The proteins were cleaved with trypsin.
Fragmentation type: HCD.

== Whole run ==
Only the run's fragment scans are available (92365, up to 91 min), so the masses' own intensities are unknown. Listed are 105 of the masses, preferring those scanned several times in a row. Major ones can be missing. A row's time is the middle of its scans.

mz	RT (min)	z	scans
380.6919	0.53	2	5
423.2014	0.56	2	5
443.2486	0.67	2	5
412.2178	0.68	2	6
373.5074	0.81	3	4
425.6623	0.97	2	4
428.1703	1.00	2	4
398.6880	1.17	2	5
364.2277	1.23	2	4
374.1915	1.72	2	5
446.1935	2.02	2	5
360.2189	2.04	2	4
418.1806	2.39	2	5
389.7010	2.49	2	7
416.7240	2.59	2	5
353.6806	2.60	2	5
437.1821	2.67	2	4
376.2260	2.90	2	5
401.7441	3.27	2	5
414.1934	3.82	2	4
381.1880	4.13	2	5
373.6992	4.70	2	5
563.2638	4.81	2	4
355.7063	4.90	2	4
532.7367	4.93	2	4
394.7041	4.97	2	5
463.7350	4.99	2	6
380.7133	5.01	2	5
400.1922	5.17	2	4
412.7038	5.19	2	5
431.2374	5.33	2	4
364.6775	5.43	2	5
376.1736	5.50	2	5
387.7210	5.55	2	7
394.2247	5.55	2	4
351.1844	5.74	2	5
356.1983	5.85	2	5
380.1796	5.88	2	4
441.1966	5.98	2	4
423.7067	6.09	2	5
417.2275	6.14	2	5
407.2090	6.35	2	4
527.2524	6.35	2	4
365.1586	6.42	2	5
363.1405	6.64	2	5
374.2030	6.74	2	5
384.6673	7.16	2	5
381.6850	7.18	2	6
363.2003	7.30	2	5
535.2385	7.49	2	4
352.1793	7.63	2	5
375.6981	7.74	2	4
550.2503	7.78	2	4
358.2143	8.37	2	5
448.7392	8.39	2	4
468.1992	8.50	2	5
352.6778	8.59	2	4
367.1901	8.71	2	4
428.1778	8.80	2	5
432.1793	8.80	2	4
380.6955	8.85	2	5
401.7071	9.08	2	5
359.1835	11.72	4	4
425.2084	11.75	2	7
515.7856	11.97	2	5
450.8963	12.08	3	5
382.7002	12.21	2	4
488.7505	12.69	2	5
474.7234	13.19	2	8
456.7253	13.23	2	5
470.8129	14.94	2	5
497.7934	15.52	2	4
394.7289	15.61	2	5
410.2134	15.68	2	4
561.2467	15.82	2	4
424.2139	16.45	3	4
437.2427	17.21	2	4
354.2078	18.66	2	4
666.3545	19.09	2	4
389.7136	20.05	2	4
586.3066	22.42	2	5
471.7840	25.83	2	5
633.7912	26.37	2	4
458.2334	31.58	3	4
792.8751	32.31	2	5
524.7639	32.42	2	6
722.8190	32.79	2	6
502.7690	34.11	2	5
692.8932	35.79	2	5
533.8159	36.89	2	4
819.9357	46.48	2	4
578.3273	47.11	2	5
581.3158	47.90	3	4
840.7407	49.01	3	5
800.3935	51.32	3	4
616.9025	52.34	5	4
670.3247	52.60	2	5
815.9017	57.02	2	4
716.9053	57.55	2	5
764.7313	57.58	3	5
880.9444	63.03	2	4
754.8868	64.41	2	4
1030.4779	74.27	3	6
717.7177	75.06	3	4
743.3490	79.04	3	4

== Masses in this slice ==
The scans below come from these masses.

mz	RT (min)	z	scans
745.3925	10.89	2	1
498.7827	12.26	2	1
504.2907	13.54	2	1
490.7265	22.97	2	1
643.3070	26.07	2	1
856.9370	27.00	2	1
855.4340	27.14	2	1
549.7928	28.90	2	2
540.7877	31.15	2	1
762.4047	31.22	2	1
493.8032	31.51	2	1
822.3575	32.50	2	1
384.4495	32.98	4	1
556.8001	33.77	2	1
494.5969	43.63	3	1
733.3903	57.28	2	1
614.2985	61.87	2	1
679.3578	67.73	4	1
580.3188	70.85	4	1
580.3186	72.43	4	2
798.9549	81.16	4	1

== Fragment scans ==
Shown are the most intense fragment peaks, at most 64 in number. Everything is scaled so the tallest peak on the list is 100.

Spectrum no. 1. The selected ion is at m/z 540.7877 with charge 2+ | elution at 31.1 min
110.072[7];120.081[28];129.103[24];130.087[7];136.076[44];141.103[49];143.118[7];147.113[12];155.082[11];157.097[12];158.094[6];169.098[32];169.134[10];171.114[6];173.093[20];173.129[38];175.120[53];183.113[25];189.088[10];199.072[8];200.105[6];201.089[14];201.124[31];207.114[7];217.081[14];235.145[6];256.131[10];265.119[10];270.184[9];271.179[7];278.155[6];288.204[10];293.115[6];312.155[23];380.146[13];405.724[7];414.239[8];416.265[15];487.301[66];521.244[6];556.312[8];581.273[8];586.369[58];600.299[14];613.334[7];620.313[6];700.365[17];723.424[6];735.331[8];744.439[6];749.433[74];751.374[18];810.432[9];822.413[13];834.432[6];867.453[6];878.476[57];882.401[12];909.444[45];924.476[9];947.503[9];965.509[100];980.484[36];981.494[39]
Matches:
1. VGGGPLGEGLD[Dehydrated]K - 0.35
Labelled peaks:
  129.10 a2
  130.09 y1-17
  147.11 y1
  157.10 b2
  405.72 y8^2
  414.24 y4
  600.30 y6
  810.43 y8
  867.45 y9
  924.48 y10
  981.49 y11

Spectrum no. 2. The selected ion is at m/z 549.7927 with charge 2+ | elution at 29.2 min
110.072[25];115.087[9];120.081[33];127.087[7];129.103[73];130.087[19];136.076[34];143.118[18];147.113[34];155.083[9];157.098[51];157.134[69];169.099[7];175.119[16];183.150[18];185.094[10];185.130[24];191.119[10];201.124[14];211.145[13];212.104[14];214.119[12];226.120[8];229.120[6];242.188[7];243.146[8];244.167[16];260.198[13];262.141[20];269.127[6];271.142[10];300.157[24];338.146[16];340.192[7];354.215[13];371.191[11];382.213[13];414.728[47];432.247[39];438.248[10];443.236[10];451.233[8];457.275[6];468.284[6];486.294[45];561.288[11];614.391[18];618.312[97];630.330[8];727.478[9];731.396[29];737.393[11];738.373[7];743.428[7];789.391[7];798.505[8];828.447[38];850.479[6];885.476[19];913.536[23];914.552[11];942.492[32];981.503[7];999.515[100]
Matches:
1. VGGGPLGEGLDK - 0.99
Labelled peaks:
  127.09 int GP-28
  129.10 a2
  130.09 y1-17
  147.11 y1
  155.08 int GP
  157.10 b2
  183.15 int PL-28
  201.12 int LD-28
  211.15 int PL
  212.10 int GGP
  214.12 b3
  229.12 int LD
  243.15 a4
  262.14 y2
  269.13 int GGGP
  271.14 b4
  300.16 int LGE
  414.73 y8^2
  432.25 y4
  443.24 y9^2
  561.29 y5
  618.31 y6
  731.40 y7
  828.45 y8
  885.48 y9
  942.49 y10
  981.50 y11-18
  999.52 y11

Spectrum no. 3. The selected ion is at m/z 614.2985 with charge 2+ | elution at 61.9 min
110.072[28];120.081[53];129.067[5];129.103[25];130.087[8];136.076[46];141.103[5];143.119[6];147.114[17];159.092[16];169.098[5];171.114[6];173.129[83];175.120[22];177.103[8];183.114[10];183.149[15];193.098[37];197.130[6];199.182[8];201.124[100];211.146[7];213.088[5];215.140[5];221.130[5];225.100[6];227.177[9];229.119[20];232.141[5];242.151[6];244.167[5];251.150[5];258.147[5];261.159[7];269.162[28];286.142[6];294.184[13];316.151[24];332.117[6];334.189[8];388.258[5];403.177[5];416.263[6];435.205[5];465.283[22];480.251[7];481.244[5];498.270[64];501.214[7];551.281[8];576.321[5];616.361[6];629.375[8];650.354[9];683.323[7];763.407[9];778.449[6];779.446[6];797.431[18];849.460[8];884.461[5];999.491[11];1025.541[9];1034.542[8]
Matches:
1. DIDSFVAADFK - 0.99
Labelled peaks:
  120.08 imm. F
  129.10 y1-18
  130.09 y1-17
  147.11 y1
  201.12 a2
  229.12 b2
  242.15 int VAA
  294.18 y2
  316.15 a3
  480.25 y4
  551.28 y5
  650.35 y6
  797.43 y7
  884.46 y8
  999.49 y9

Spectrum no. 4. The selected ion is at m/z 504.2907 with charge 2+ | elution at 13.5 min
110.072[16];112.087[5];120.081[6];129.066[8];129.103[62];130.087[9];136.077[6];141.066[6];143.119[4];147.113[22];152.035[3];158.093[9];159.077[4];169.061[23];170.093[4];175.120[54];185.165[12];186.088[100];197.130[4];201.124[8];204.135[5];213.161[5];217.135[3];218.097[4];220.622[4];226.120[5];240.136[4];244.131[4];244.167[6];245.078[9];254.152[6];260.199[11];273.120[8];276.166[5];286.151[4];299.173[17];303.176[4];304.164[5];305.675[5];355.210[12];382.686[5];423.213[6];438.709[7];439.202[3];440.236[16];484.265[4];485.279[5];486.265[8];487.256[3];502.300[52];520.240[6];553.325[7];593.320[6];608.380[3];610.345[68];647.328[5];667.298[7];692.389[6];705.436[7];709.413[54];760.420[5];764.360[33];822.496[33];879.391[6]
Matches:
1. GQIVGIHQR - 0.99
Labelled peaks:
  110.07 imm. H
  112.09 imm. R-17
  158.09 a2
  169.06 b2-17
  175.12 y1
  185.17 int IV-28
  186.09 b2
  213.16 int IV
  286.15 y2-17
  299.17 b3
  303.18 y2
  305.68 y5^2
  355.21 y6^2
  423.21 y3-17
  440.24 y3
  553.33 y4
  593.32 y5-17
  610.35 y5
  692.39 y6-17
  709.41 y6
  822.50 y7

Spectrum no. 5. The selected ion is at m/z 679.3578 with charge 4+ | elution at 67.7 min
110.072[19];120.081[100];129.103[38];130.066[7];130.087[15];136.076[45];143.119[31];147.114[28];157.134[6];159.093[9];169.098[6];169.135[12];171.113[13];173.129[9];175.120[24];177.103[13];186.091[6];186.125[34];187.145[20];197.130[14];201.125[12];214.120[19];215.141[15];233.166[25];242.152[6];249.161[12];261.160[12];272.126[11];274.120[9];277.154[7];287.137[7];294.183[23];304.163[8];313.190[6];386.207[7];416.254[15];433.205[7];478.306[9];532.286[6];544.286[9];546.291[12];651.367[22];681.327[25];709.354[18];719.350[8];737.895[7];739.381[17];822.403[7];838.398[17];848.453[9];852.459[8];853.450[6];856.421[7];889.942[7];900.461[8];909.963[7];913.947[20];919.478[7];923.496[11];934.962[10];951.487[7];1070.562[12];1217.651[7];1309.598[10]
Matches:
1. NVVTGQVSDLQVSGLFFAIGHEPATK - 0.90
Labelled peaks:
  110.07 imm. H
  120.08 imm. F
  129.10 y1-18
  130.09 y1-17
  147.11 y1
  186.13 a2
  214.12 b2
  242.15 int AIG
  287.14 int TGQ
  313.19 b3
  386.21 int VTGQ
  416.25 y4
  737.90 y14^2
  739.38 y7
  852.46 y8
  900.46 b9
  923.50 y9
  1070.56 y10
  1217.65 y11

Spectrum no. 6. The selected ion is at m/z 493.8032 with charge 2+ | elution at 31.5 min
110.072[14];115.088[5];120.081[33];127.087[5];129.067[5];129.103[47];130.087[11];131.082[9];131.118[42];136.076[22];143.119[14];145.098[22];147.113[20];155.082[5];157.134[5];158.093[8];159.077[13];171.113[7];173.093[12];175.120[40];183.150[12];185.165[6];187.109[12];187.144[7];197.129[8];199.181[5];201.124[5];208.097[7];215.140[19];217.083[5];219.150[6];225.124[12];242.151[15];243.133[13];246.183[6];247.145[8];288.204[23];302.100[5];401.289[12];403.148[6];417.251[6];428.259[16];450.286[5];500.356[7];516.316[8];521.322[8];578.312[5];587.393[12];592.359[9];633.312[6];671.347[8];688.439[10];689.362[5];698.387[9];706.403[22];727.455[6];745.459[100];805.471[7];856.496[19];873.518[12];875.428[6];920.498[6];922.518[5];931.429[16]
Matches:
1. LQGTSVLLR - 0.99
Labelled peaks:
  158.09 y1-17
  175.12 y1
  225.12 b2-17
  242.15 b2
  288.20 y2
  401.29 y3
  428.26 y8-18^2
  500.36 y4
  587.39 y5
  688.44 y6
  727.46 y7-18
  745.46 y7
  856.50 y8-17
  873.52 y8
Likely interfering peptide: TGITADDVNAAFRK (3+), giving y1 147.11, b2 159.08, y3 450.29, y4 521.32, y5 592.36, y6 706.40, y7 805.47, y8 920.50

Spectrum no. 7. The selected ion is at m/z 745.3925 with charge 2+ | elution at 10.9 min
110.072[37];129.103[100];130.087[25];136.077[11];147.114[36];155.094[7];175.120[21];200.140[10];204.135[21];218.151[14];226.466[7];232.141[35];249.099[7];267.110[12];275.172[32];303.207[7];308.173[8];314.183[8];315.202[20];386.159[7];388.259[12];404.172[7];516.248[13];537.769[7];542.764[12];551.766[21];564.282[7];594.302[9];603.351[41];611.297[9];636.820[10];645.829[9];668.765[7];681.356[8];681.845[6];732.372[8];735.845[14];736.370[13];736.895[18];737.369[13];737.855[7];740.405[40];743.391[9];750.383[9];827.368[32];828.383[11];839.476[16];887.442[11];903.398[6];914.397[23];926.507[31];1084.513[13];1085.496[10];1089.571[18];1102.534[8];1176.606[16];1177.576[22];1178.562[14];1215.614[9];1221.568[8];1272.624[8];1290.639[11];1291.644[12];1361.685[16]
Matches:
1. KANSYSVHGSALGAK - 0.99
Labelled peaks:
  110.07 imm. H
  129.10 y1-18
  130.09 y1-17
  136.08 imm. Y
  147.11 y1
  200.14 b2
  218.15 y2
  275.17 y3
  314.18 b3
  388.26 y4
  516.25 b10^2
  542.76 b11-18^2
  551.77 b11^2
  564.28 b5
  603.35 y7
  636.82 b13^2
  645.83 y13^2
  681.36 y14^2
  732.37 b7-18
  740.41 y8
  750.38 b7
  839.48 y9
  887.44 b8
  926.51 y10
  1084.51 b11-18
  1085.50 b11-17
  1089.57 y11
  1102.53 b11
  1176.61 y12
  1215.61 b12
  1272.62 b13
  1290.64 y13
  1291.64 y13 13C
  1361.69 y14

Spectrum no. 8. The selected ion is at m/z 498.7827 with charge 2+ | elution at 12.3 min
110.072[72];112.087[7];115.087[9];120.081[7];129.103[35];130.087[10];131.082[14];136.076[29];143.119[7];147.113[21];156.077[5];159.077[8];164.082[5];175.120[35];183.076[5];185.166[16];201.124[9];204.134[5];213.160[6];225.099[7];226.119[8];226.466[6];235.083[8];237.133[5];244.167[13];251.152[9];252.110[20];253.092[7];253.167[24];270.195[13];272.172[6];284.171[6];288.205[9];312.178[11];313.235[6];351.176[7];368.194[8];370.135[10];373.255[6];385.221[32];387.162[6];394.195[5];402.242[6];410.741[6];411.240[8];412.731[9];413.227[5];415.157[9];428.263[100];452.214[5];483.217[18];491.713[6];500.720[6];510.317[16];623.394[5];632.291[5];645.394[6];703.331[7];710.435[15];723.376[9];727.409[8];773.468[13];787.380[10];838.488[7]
Matches:
1. SAQSIHVVR - 0.99
Labelled peaks:
  110.07 imm. H
  112.09 imm. R-17
  131.08 a2
  159.08 b2
  175.12 y1
  373.26 y3
  410.74 y7-18^2
  411.24 y7-17^2
  510.32 y4
  623.39 y5
  710.44 y6
  723.38 b7
  838.49 y7

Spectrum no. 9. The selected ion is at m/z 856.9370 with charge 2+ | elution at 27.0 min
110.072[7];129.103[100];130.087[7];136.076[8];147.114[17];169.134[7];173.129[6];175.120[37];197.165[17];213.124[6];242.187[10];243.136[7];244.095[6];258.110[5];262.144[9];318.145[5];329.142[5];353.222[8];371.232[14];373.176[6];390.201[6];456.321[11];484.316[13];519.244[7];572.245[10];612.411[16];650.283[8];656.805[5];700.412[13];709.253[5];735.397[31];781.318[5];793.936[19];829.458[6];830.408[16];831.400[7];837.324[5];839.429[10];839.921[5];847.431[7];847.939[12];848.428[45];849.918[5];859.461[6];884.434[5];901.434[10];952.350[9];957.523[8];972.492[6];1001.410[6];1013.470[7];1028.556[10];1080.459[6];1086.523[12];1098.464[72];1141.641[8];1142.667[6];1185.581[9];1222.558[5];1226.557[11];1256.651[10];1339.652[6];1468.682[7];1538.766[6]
Matches:
1. KIELKPGYMMEQDK as its M+3 isotope - 0.99
Labelled peaks:
  129.10 y1-18
  130.09 y1-17
  136.08 imm. Y
  147.11 y1
  242.19 b2
  262.14 y2
  318.15 int PGY
  353.22 b3-18
  371.23 b3
  373.18 y3-17
  390.20 y3
  456.32 a4
  484.32 b4
  519.24 y4
  612.41 b5
  650.28 y5
  781.32 y6
  1001.41 y8
  1080.46 y9-18
  1098.46 y9
  1226.56 y10
  1339.65 y11
  1468.68 y12

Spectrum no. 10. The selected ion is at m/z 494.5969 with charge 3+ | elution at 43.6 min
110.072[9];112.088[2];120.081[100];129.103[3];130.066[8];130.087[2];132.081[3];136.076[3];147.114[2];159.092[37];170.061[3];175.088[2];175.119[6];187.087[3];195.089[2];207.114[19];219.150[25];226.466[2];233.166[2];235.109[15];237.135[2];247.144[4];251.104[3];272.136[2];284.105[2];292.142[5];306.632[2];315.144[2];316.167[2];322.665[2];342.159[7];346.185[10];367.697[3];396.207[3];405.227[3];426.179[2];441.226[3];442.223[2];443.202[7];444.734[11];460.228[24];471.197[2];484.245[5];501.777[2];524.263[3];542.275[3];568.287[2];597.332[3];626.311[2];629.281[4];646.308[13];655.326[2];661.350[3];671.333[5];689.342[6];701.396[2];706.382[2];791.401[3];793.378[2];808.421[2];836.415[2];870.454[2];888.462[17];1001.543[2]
Matches:
1. FVSFLPGHIYSSK - 0.99
Labelled peaks:
  110.07 imm. H
  120.08 imm. F
  129.10 y1-18
  130.09 y1-17
  136.08 imm. Y
  147.11 y1
  195.09 int GH
  207.11 int SF-28
  219.15 a2
  235.11 int SF
  247.14 b2
  251.10 int YS
  292.14 int PGH
  316.17 b3-18
  367.70 y6^2
  396.21 y7^2
  405.23 int LPGH
  444.73 y8^2
  484.25 y4
  568.29 int PGHIY
  597.33 y5
  655.33 int PGHIYS
  791.40 y7
  870.45 y8-18
  888.46 y8
  1001.54 y9

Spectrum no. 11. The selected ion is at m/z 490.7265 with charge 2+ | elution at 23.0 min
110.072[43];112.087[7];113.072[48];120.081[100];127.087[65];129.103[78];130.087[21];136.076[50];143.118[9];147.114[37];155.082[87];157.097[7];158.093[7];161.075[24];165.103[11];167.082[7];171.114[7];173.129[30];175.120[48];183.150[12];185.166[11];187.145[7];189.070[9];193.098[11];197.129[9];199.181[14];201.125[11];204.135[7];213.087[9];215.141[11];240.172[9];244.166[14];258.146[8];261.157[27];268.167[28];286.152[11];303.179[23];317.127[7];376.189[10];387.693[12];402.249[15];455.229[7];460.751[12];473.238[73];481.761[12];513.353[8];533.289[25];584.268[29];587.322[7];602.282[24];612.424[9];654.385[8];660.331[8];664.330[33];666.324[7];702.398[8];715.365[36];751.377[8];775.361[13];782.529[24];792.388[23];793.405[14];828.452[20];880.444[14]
Matches:
1. GMQMMVQR - 0.99
Labelled peaks:
  112.09 imm. R-17
  158.09 y1-17
  161.08 a2
  175.12 y1
  189.07 b2
  286.15 y2-17
  303.18 y2
  317.13 b3
  402.25 y3
  533.29 y4
  664.33 y5
  775.36 y6-17
  792.39 y6

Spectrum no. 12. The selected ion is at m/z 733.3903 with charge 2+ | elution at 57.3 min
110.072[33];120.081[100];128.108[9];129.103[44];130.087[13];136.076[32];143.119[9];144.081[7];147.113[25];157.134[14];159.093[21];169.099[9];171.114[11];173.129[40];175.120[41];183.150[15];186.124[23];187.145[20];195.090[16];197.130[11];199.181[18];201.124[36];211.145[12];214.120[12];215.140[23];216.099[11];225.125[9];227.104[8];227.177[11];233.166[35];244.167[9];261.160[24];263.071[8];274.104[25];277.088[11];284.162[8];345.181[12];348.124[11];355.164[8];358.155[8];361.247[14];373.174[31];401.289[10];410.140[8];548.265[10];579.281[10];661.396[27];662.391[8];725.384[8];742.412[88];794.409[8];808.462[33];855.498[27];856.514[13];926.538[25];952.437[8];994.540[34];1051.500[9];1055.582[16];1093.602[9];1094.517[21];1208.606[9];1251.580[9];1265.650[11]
Matches:
1. VTGDVWFGSGVTLK - 0.99
Labelled peaks:
  120.08 imm. F
  129.10 y1-18
  130.09 y1-17
  147.11 y1
  159.09 imm. W
  173.13 a2
  201.12 b2
  274.10 int TGD
  345.18 a4
  355.16 b4-18
  361.25 y3
  373.17 b4
  661.40 y7
  808.46 y8
  994.54 y9
  1093.60 y10
  1265.65 y12

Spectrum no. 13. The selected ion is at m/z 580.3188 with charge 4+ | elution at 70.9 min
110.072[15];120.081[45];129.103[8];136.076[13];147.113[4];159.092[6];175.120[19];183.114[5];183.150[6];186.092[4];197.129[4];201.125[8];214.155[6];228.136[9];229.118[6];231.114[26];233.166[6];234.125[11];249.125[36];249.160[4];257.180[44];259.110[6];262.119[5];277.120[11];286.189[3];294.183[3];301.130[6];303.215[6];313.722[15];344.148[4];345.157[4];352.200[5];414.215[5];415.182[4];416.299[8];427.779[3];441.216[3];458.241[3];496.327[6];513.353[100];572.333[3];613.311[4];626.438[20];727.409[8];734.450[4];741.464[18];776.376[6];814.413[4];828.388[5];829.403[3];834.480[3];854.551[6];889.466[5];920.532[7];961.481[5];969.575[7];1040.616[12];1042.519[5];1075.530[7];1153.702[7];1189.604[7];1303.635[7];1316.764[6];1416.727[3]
Matches:
1. EFINFTLHYIADLDIPIKR - 0.99
Labelled peaks:
  110.07 imm. H
  120.08 imm. F
  136.08 imm. Y
  175.12 y1
  201.13 int DL-28
  228.14 int IN
  229.12 int DL
  234.13 int NF-28
  249.13 a2
  257.18 y4^2
  259.11 b2-18
  262.12 int NF
  277.12 b2
  286.19 y2-17
  301.13 int HY
  303.22 y2
  313.72 y5^2
  344.15 int DLD
  352.20 int TLH
  414.22 int LHY
  415.18 int ADLD
  416.30 y3
  427.78 y7^2
  496.33 y4-17
  513.35 y4
  626.44 y5
  727.41 y12^2
  741.46 y6
  834.48 y14^2
  854.55 y7
  969.58 y8
  1040.62 y9
  1153.70 y10
  1316.76 y11

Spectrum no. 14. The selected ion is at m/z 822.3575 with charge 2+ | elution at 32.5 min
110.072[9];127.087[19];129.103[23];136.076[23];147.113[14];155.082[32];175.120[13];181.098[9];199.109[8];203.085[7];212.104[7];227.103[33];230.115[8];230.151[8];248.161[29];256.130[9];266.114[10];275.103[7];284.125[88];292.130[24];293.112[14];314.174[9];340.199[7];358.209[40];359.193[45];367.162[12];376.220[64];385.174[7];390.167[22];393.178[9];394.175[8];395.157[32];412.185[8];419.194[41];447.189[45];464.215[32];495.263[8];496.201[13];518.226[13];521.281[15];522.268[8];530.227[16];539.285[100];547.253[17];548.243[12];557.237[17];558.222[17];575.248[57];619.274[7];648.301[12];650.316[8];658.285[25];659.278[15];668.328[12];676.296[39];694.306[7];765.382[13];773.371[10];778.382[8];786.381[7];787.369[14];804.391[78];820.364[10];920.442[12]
Matches:
1. MAADNGYFHDQFAR as its M+1 isotope - 0.60
Labelled peaks:
  110.07 imm. H
  136.08 imm. Y
  175.12 y1
  203.09 b2
  521.28 y4
  676.30 y11-18^2
  773.37 y6
  920.44 y7

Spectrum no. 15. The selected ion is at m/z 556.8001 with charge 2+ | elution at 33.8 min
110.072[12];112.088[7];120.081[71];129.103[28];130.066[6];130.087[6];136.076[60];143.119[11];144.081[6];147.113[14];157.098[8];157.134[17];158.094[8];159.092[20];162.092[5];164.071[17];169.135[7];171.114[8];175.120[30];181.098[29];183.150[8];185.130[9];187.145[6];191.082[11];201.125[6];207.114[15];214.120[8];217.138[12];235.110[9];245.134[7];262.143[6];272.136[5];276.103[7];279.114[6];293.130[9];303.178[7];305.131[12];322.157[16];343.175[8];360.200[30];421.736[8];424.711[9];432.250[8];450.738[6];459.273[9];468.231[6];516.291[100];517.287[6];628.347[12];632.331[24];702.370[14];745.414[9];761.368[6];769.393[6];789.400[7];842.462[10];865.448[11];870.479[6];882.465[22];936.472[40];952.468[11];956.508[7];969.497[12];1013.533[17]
Against scan 2, this peptide measures about 14.01 Da heavier. The peaks in common include that scan's b2, b3, y1, y2 and y4. Shifted by that mass, divided by the ion's charge: scan 2's y6 to 632.33, y7 to 745.41, y8 to 842.46, y8^2 to 421.74, y10 to 956.51.
Matches:
1. VGGGPLGE[Methyl]GLDK - 0.85
Labelled peaks:
  129.10 a2
  130.09 y1-17
  147.11 y1
  157.10 b2
  214.12 b3
  262.14 y2
  421.74 y8^2
  432.25 y4
  632.33 y6
  745.41 y7
  842.46 y8
  882.47 y9-17
  956.51 y10
  1013.53 y11

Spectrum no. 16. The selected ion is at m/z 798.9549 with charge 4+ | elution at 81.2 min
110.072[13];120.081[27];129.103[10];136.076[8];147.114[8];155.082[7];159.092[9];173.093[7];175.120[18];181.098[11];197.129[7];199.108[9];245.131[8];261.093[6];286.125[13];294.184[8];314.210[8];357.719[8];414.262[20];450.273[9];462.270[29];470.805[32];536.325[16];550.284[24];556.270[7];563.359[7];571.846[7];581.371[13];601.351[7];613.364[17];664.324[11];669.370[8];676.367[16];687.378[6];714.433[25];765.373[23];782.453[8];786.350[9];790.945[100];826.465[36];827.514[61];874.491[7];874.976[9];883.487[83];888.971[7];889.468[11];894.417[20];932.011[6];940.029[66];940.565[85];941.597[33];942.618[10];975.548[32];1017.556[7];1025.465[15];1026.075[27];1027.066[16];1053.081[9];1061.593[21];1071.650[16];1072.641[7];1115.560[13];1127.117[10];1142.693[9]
Matches:
1. FRPTVLLLMATALNAPVLRPQVDVDSLSR - 0.99
Labelled peaks:
  120.08 imm. F
  155.08 int AT-18
  173.09 int AT
  175.12 y1
  181.10 int PT-18
  197.13 int PV
  199.11 int PT
  245.13 int LM
  314.21 int TVL
  357.72 b6^2
  414.26 b7^2
  462.27 y4
  470.81 b8^2
  536.33 b9^2
  571.85 b10^2
  601.35 b5
  613.36 b11-18^2
  676.37 y6
  714.43 b6
  790.95 y14^2
  826.47 y15^2
  827.51 b7
  874.49 y16-18^2
  874.98 y16-17^2
  883.49 y16^2
  940.03 y17^2
  975.55 y18^2
  1017.56 y19-17^2
  1026.08 y19^2
  1053.08 y20-17^2
  1061.59 y20^2
  1071.65 b9
  1127.12 y21^2
  1142.69 b10
Likely interfering peptide: VGLPTIPSTIEEEMETNPFMR (3+), giving y4 550.28, b6 581.37, y5 664.32, y6 765.37, y7 894.42, y8 1025.47

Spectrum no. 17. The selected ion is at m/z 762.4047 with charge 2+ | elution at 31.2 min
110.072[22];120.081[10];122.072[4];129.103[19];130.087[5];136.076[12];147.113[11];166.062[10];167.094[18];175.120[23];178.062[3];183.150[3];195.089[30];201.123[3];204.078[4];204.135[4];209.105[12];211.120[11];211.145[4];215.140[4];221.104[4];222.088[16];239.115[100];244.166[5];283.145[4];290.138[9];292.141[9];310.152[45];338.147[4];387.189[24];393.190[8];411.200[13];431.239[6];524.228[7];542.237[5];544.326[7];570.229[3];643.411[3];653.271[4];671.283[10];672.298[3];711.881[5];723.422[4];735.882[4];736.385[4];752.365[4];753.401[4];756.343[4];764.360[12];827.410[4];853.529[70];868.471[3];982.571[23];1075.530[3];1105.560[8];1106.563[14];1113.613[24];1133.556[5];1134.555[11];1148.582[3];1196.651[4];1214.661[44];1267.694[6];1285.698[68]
Matches:
1. THATMEPLVIAANR - 0.99
Labelled peaks:
  110.07 imm. H
  175.12 y1
  183.15 int PL-28
  209.11 int HA
  211.12 a2
  211.15 int PL
  221.10 b2-18
  239.12 b2
  292.14 b3-18
  310.15 b3
  393.19 b4-18
  411.20 b4
  431.24 y4
  524.23 b5-18
  542.24 b5
  544.33 y5
  653.27 b6-18
  671.28 b6
  711.88 y13^2
  753.40 prec-18^2
  853.53 y8
  982.57 y9
  1113.61 y10
  1196.65 y11-18
  1214.66 y11
  1267.69 y12-18
  1285.70 y12

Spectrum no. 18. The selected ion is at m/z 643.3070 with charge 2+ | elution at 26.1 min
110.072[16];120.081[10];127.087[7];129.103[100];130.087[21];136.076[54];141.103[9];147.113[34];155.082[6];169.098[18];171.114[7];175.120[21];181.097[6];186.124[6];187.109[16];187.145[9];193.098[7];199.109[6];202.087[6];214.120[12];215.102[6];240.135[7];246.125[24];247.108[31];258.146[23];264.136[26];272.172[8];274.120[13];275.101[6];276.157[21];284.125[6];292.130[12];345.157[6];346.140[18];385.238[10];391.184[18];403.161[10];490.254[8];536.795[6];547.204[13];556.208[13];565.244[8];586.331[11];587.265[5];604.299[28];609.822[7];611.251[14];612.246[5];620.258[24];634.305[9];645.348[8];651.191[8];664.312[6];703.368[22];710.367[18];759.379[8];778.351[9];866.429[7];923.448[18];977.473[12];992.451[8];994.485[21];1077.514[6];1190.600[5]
Matches:
1. QYAGYVNVDEK - 0.99
Labelled peaks:
  129.10 y1-18
  130.09 y1-17
  136.08 imm. Y
  147.11 y1
  186.12 int VN-28
  187.11 int VD-28
  214.12 int VN
  215.10 int VD
  258.15 y2-18
  264.14 a2
  274.12 b2-18
  275.10 b2-17
  276.16 y2
  292.13 b2
  345.16 b3-18
  346.14 b3-17
  391.18 y3
  403.16 b4-17
  490.25 y4
  565.24 b5-18
  587.27 y5-17
  604.30 y5
  634.31 prec-18^2
  664.31 b6-18
  703.37 y6
  778.35 b7-18
  866.43 y7
  923.45 y8
  977.47 y9-17
  992.45 b9-18
  994.49 y9

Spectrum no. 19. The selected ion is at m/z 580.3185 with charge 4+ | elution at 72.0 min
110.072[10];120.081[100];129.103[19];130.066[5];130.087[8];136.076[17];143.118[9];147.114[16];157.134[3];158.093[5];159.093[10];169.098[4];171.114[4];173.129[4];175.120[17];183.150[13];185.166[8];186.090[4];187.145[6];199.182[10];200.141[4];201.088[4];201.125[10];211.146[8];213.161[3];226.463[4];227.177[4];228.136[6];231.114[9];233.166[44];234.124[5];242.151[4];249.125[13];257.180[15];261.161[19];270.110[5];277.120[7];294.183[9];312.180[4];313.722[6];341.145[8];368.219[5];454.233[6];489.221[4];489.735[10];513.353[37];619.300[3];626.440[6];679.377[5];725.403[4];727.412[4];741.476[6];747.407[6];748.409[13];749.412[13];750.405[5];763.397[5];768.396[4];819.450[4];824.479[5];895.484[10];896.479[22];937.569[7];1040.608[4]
Same precursor as scan 13. The peaks in common include scan 13's b2, y1, y4, y4^2, y5, y5^2, y9 and y12^2.
Matches:
1. EFINFTLHYIADLDIPIKR - 0.90
Labelled peaks:
  110.07 imm. H
  120.08 imm. F
  136.08 imm. Y
  158.09 y1-17
  175.12 y1
  200.14 y3-17^2
  249.13 a2
  257.18 y4^2
  277.12 b2
  313.72 y5^2
  513.35 y4
  626.44 y5
  727.41 y12^2
  1040.61 y9

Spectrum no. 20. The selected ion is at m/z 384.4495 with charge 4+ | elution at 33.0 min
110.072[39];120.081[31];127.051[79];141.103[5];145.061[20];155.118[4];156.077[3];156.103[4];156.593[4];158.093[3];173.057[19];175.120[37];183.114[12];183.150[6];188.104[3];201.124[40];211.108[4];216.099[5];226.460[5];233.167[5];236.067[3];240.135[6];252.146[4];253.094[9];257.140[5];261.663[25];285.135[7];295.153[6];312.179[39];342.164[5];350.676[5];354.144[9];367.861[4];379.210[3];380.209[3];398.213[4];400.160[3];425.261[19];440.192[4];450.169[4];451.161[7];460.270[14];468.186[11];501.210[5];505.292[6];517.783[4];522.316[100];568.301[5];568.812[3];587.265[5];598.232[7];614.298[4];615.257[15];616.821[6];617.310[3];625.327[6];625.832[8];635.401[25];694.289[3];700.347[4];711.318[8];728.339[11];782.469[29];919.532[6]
Matches:
1. GDINTDHFLPIHR - 0.99
Labelled peaks:
  110.07 imm. H
  120.08 imm. F
  145.06 a2
  156.59 y2^2
  158.09 y1-17
  173.06 b2
  175.12 y1
  188.10 int NT-28
  216.10 int NT
  253.09 int DH
  257.14 int HF-28
  261.66 y4^2
  285.14 int HF
  295.15 y2-17
  312.18 y2
  354.14 int TDH
  379.21 y9^3
  400.16 int DHF
  425.26 y3
  460.27 y7^2
  468.19 int NTDH
  501.21 int TDHF
  505.29 y4-17
  517.78 y8^2
  522.32 y4
  568.30 y9^2
  616.82 y10-17^2
  625.33 y10^2
  625.83 y10^2 13C
  635.40 y5
  782.47 y6
  919.53 y7

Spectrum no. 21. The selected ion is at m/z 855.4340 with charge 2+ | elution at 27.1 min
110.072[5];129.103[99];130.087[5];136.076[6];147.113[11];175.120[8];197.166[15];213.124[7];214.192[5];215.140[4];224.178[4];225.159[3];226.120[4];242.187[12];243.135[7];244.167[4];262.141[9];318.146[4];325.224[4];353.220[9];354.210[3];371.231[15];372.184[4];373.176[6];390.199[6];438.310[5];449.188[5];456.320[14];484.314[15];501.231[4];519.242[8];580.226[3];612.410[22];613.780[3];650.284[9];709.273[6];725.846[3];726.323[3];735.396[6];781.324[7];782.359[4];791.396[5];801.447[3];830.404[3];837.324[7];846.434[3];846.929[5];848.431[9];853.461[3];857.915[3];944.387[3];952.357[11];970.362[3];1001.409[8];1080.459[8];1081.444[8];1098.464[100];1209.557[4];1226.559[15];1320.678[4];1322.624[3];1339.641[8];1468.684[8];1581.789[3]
Matches:
1. KIELKPGYMMEQDK - 0.99
Labelled peaks:
  129.10 y1-18
  130.09 y1-17
  136.08 imm. Y
  147.11 y1
  214.19 a2
  215.14 int IE-28
  224.18 b2-18
  225.16 b2-17
  242.19 b2
  243.14 int IE
  262.14 y2
  318.15 int PGY
  353.22 b3-18
  371.23 b3
  373.18 y3-17
  390.20 y3
  449.19 int PGYM
  456.32 a4
  484.31 b4
  501.23 y4-18
  519.24 y4
  580.23 int PGYMM
  612.41 b5
  613.78 y10^2
  650.28 y5
  709.27 int PGYMME
  725.85 y12-18^2
  781.32 y6
  791.40 y13^2
  846.43 prec-18^2
  846.93 prec-17^2
  944.39 y7
  1001.41 y8
  1080.46 y9-18
  1081.44 y9-17
  1098.46 y9
  1226.56 y10
  1320.68 b11
  1322.62 y11-17
  1339.64 y11
  1468.68 y12

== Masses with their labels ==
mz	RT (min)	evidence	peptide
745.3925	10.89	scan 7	KANSYSVHGSALGAK
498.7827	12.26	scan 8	SAQSIHVVR
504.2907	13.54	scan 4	GQIVGIHQR
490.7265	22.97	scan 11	GMQMMVQR
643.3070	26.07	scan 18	QYAGYVNVDEK
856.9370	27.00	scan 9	KIELKPGYMMEQDK as its M+3 isotope
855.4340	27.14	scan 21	KIELKPGYMMEQDK
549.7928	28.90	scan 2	VGGGPLGEGLDK
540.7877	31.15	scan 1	VGGGPLGEGLD[Dehydrated]K (only a guess)
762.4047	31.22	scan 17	THATMEPLVIAANR
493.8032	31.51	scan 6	LQGTSVLLR
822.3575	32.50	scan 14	MAADNGYFHDQFAR as its M+1 isotope (uncertain)
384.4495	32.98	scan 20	GDINTDHFLPIHR
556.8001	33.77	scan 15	VGGGPLGE[Methyl]GLDK
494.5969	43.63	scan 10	FVSFLPGHIYSSK
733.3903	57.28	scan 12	VTGDVWFGSGVTLK
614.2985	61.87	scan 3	DIDSFVAADFK
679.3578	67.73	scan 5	NVVTGQVSDLQVSGLFFAIGHEPATK
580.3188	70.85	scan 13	EFINFTLHYIADLDIPIKR
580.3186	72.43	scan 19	EFINFTLHYIADLDIPIKR
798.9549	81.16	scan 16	FRPTVLLLMATALNAPVLRPQVDVDSLSR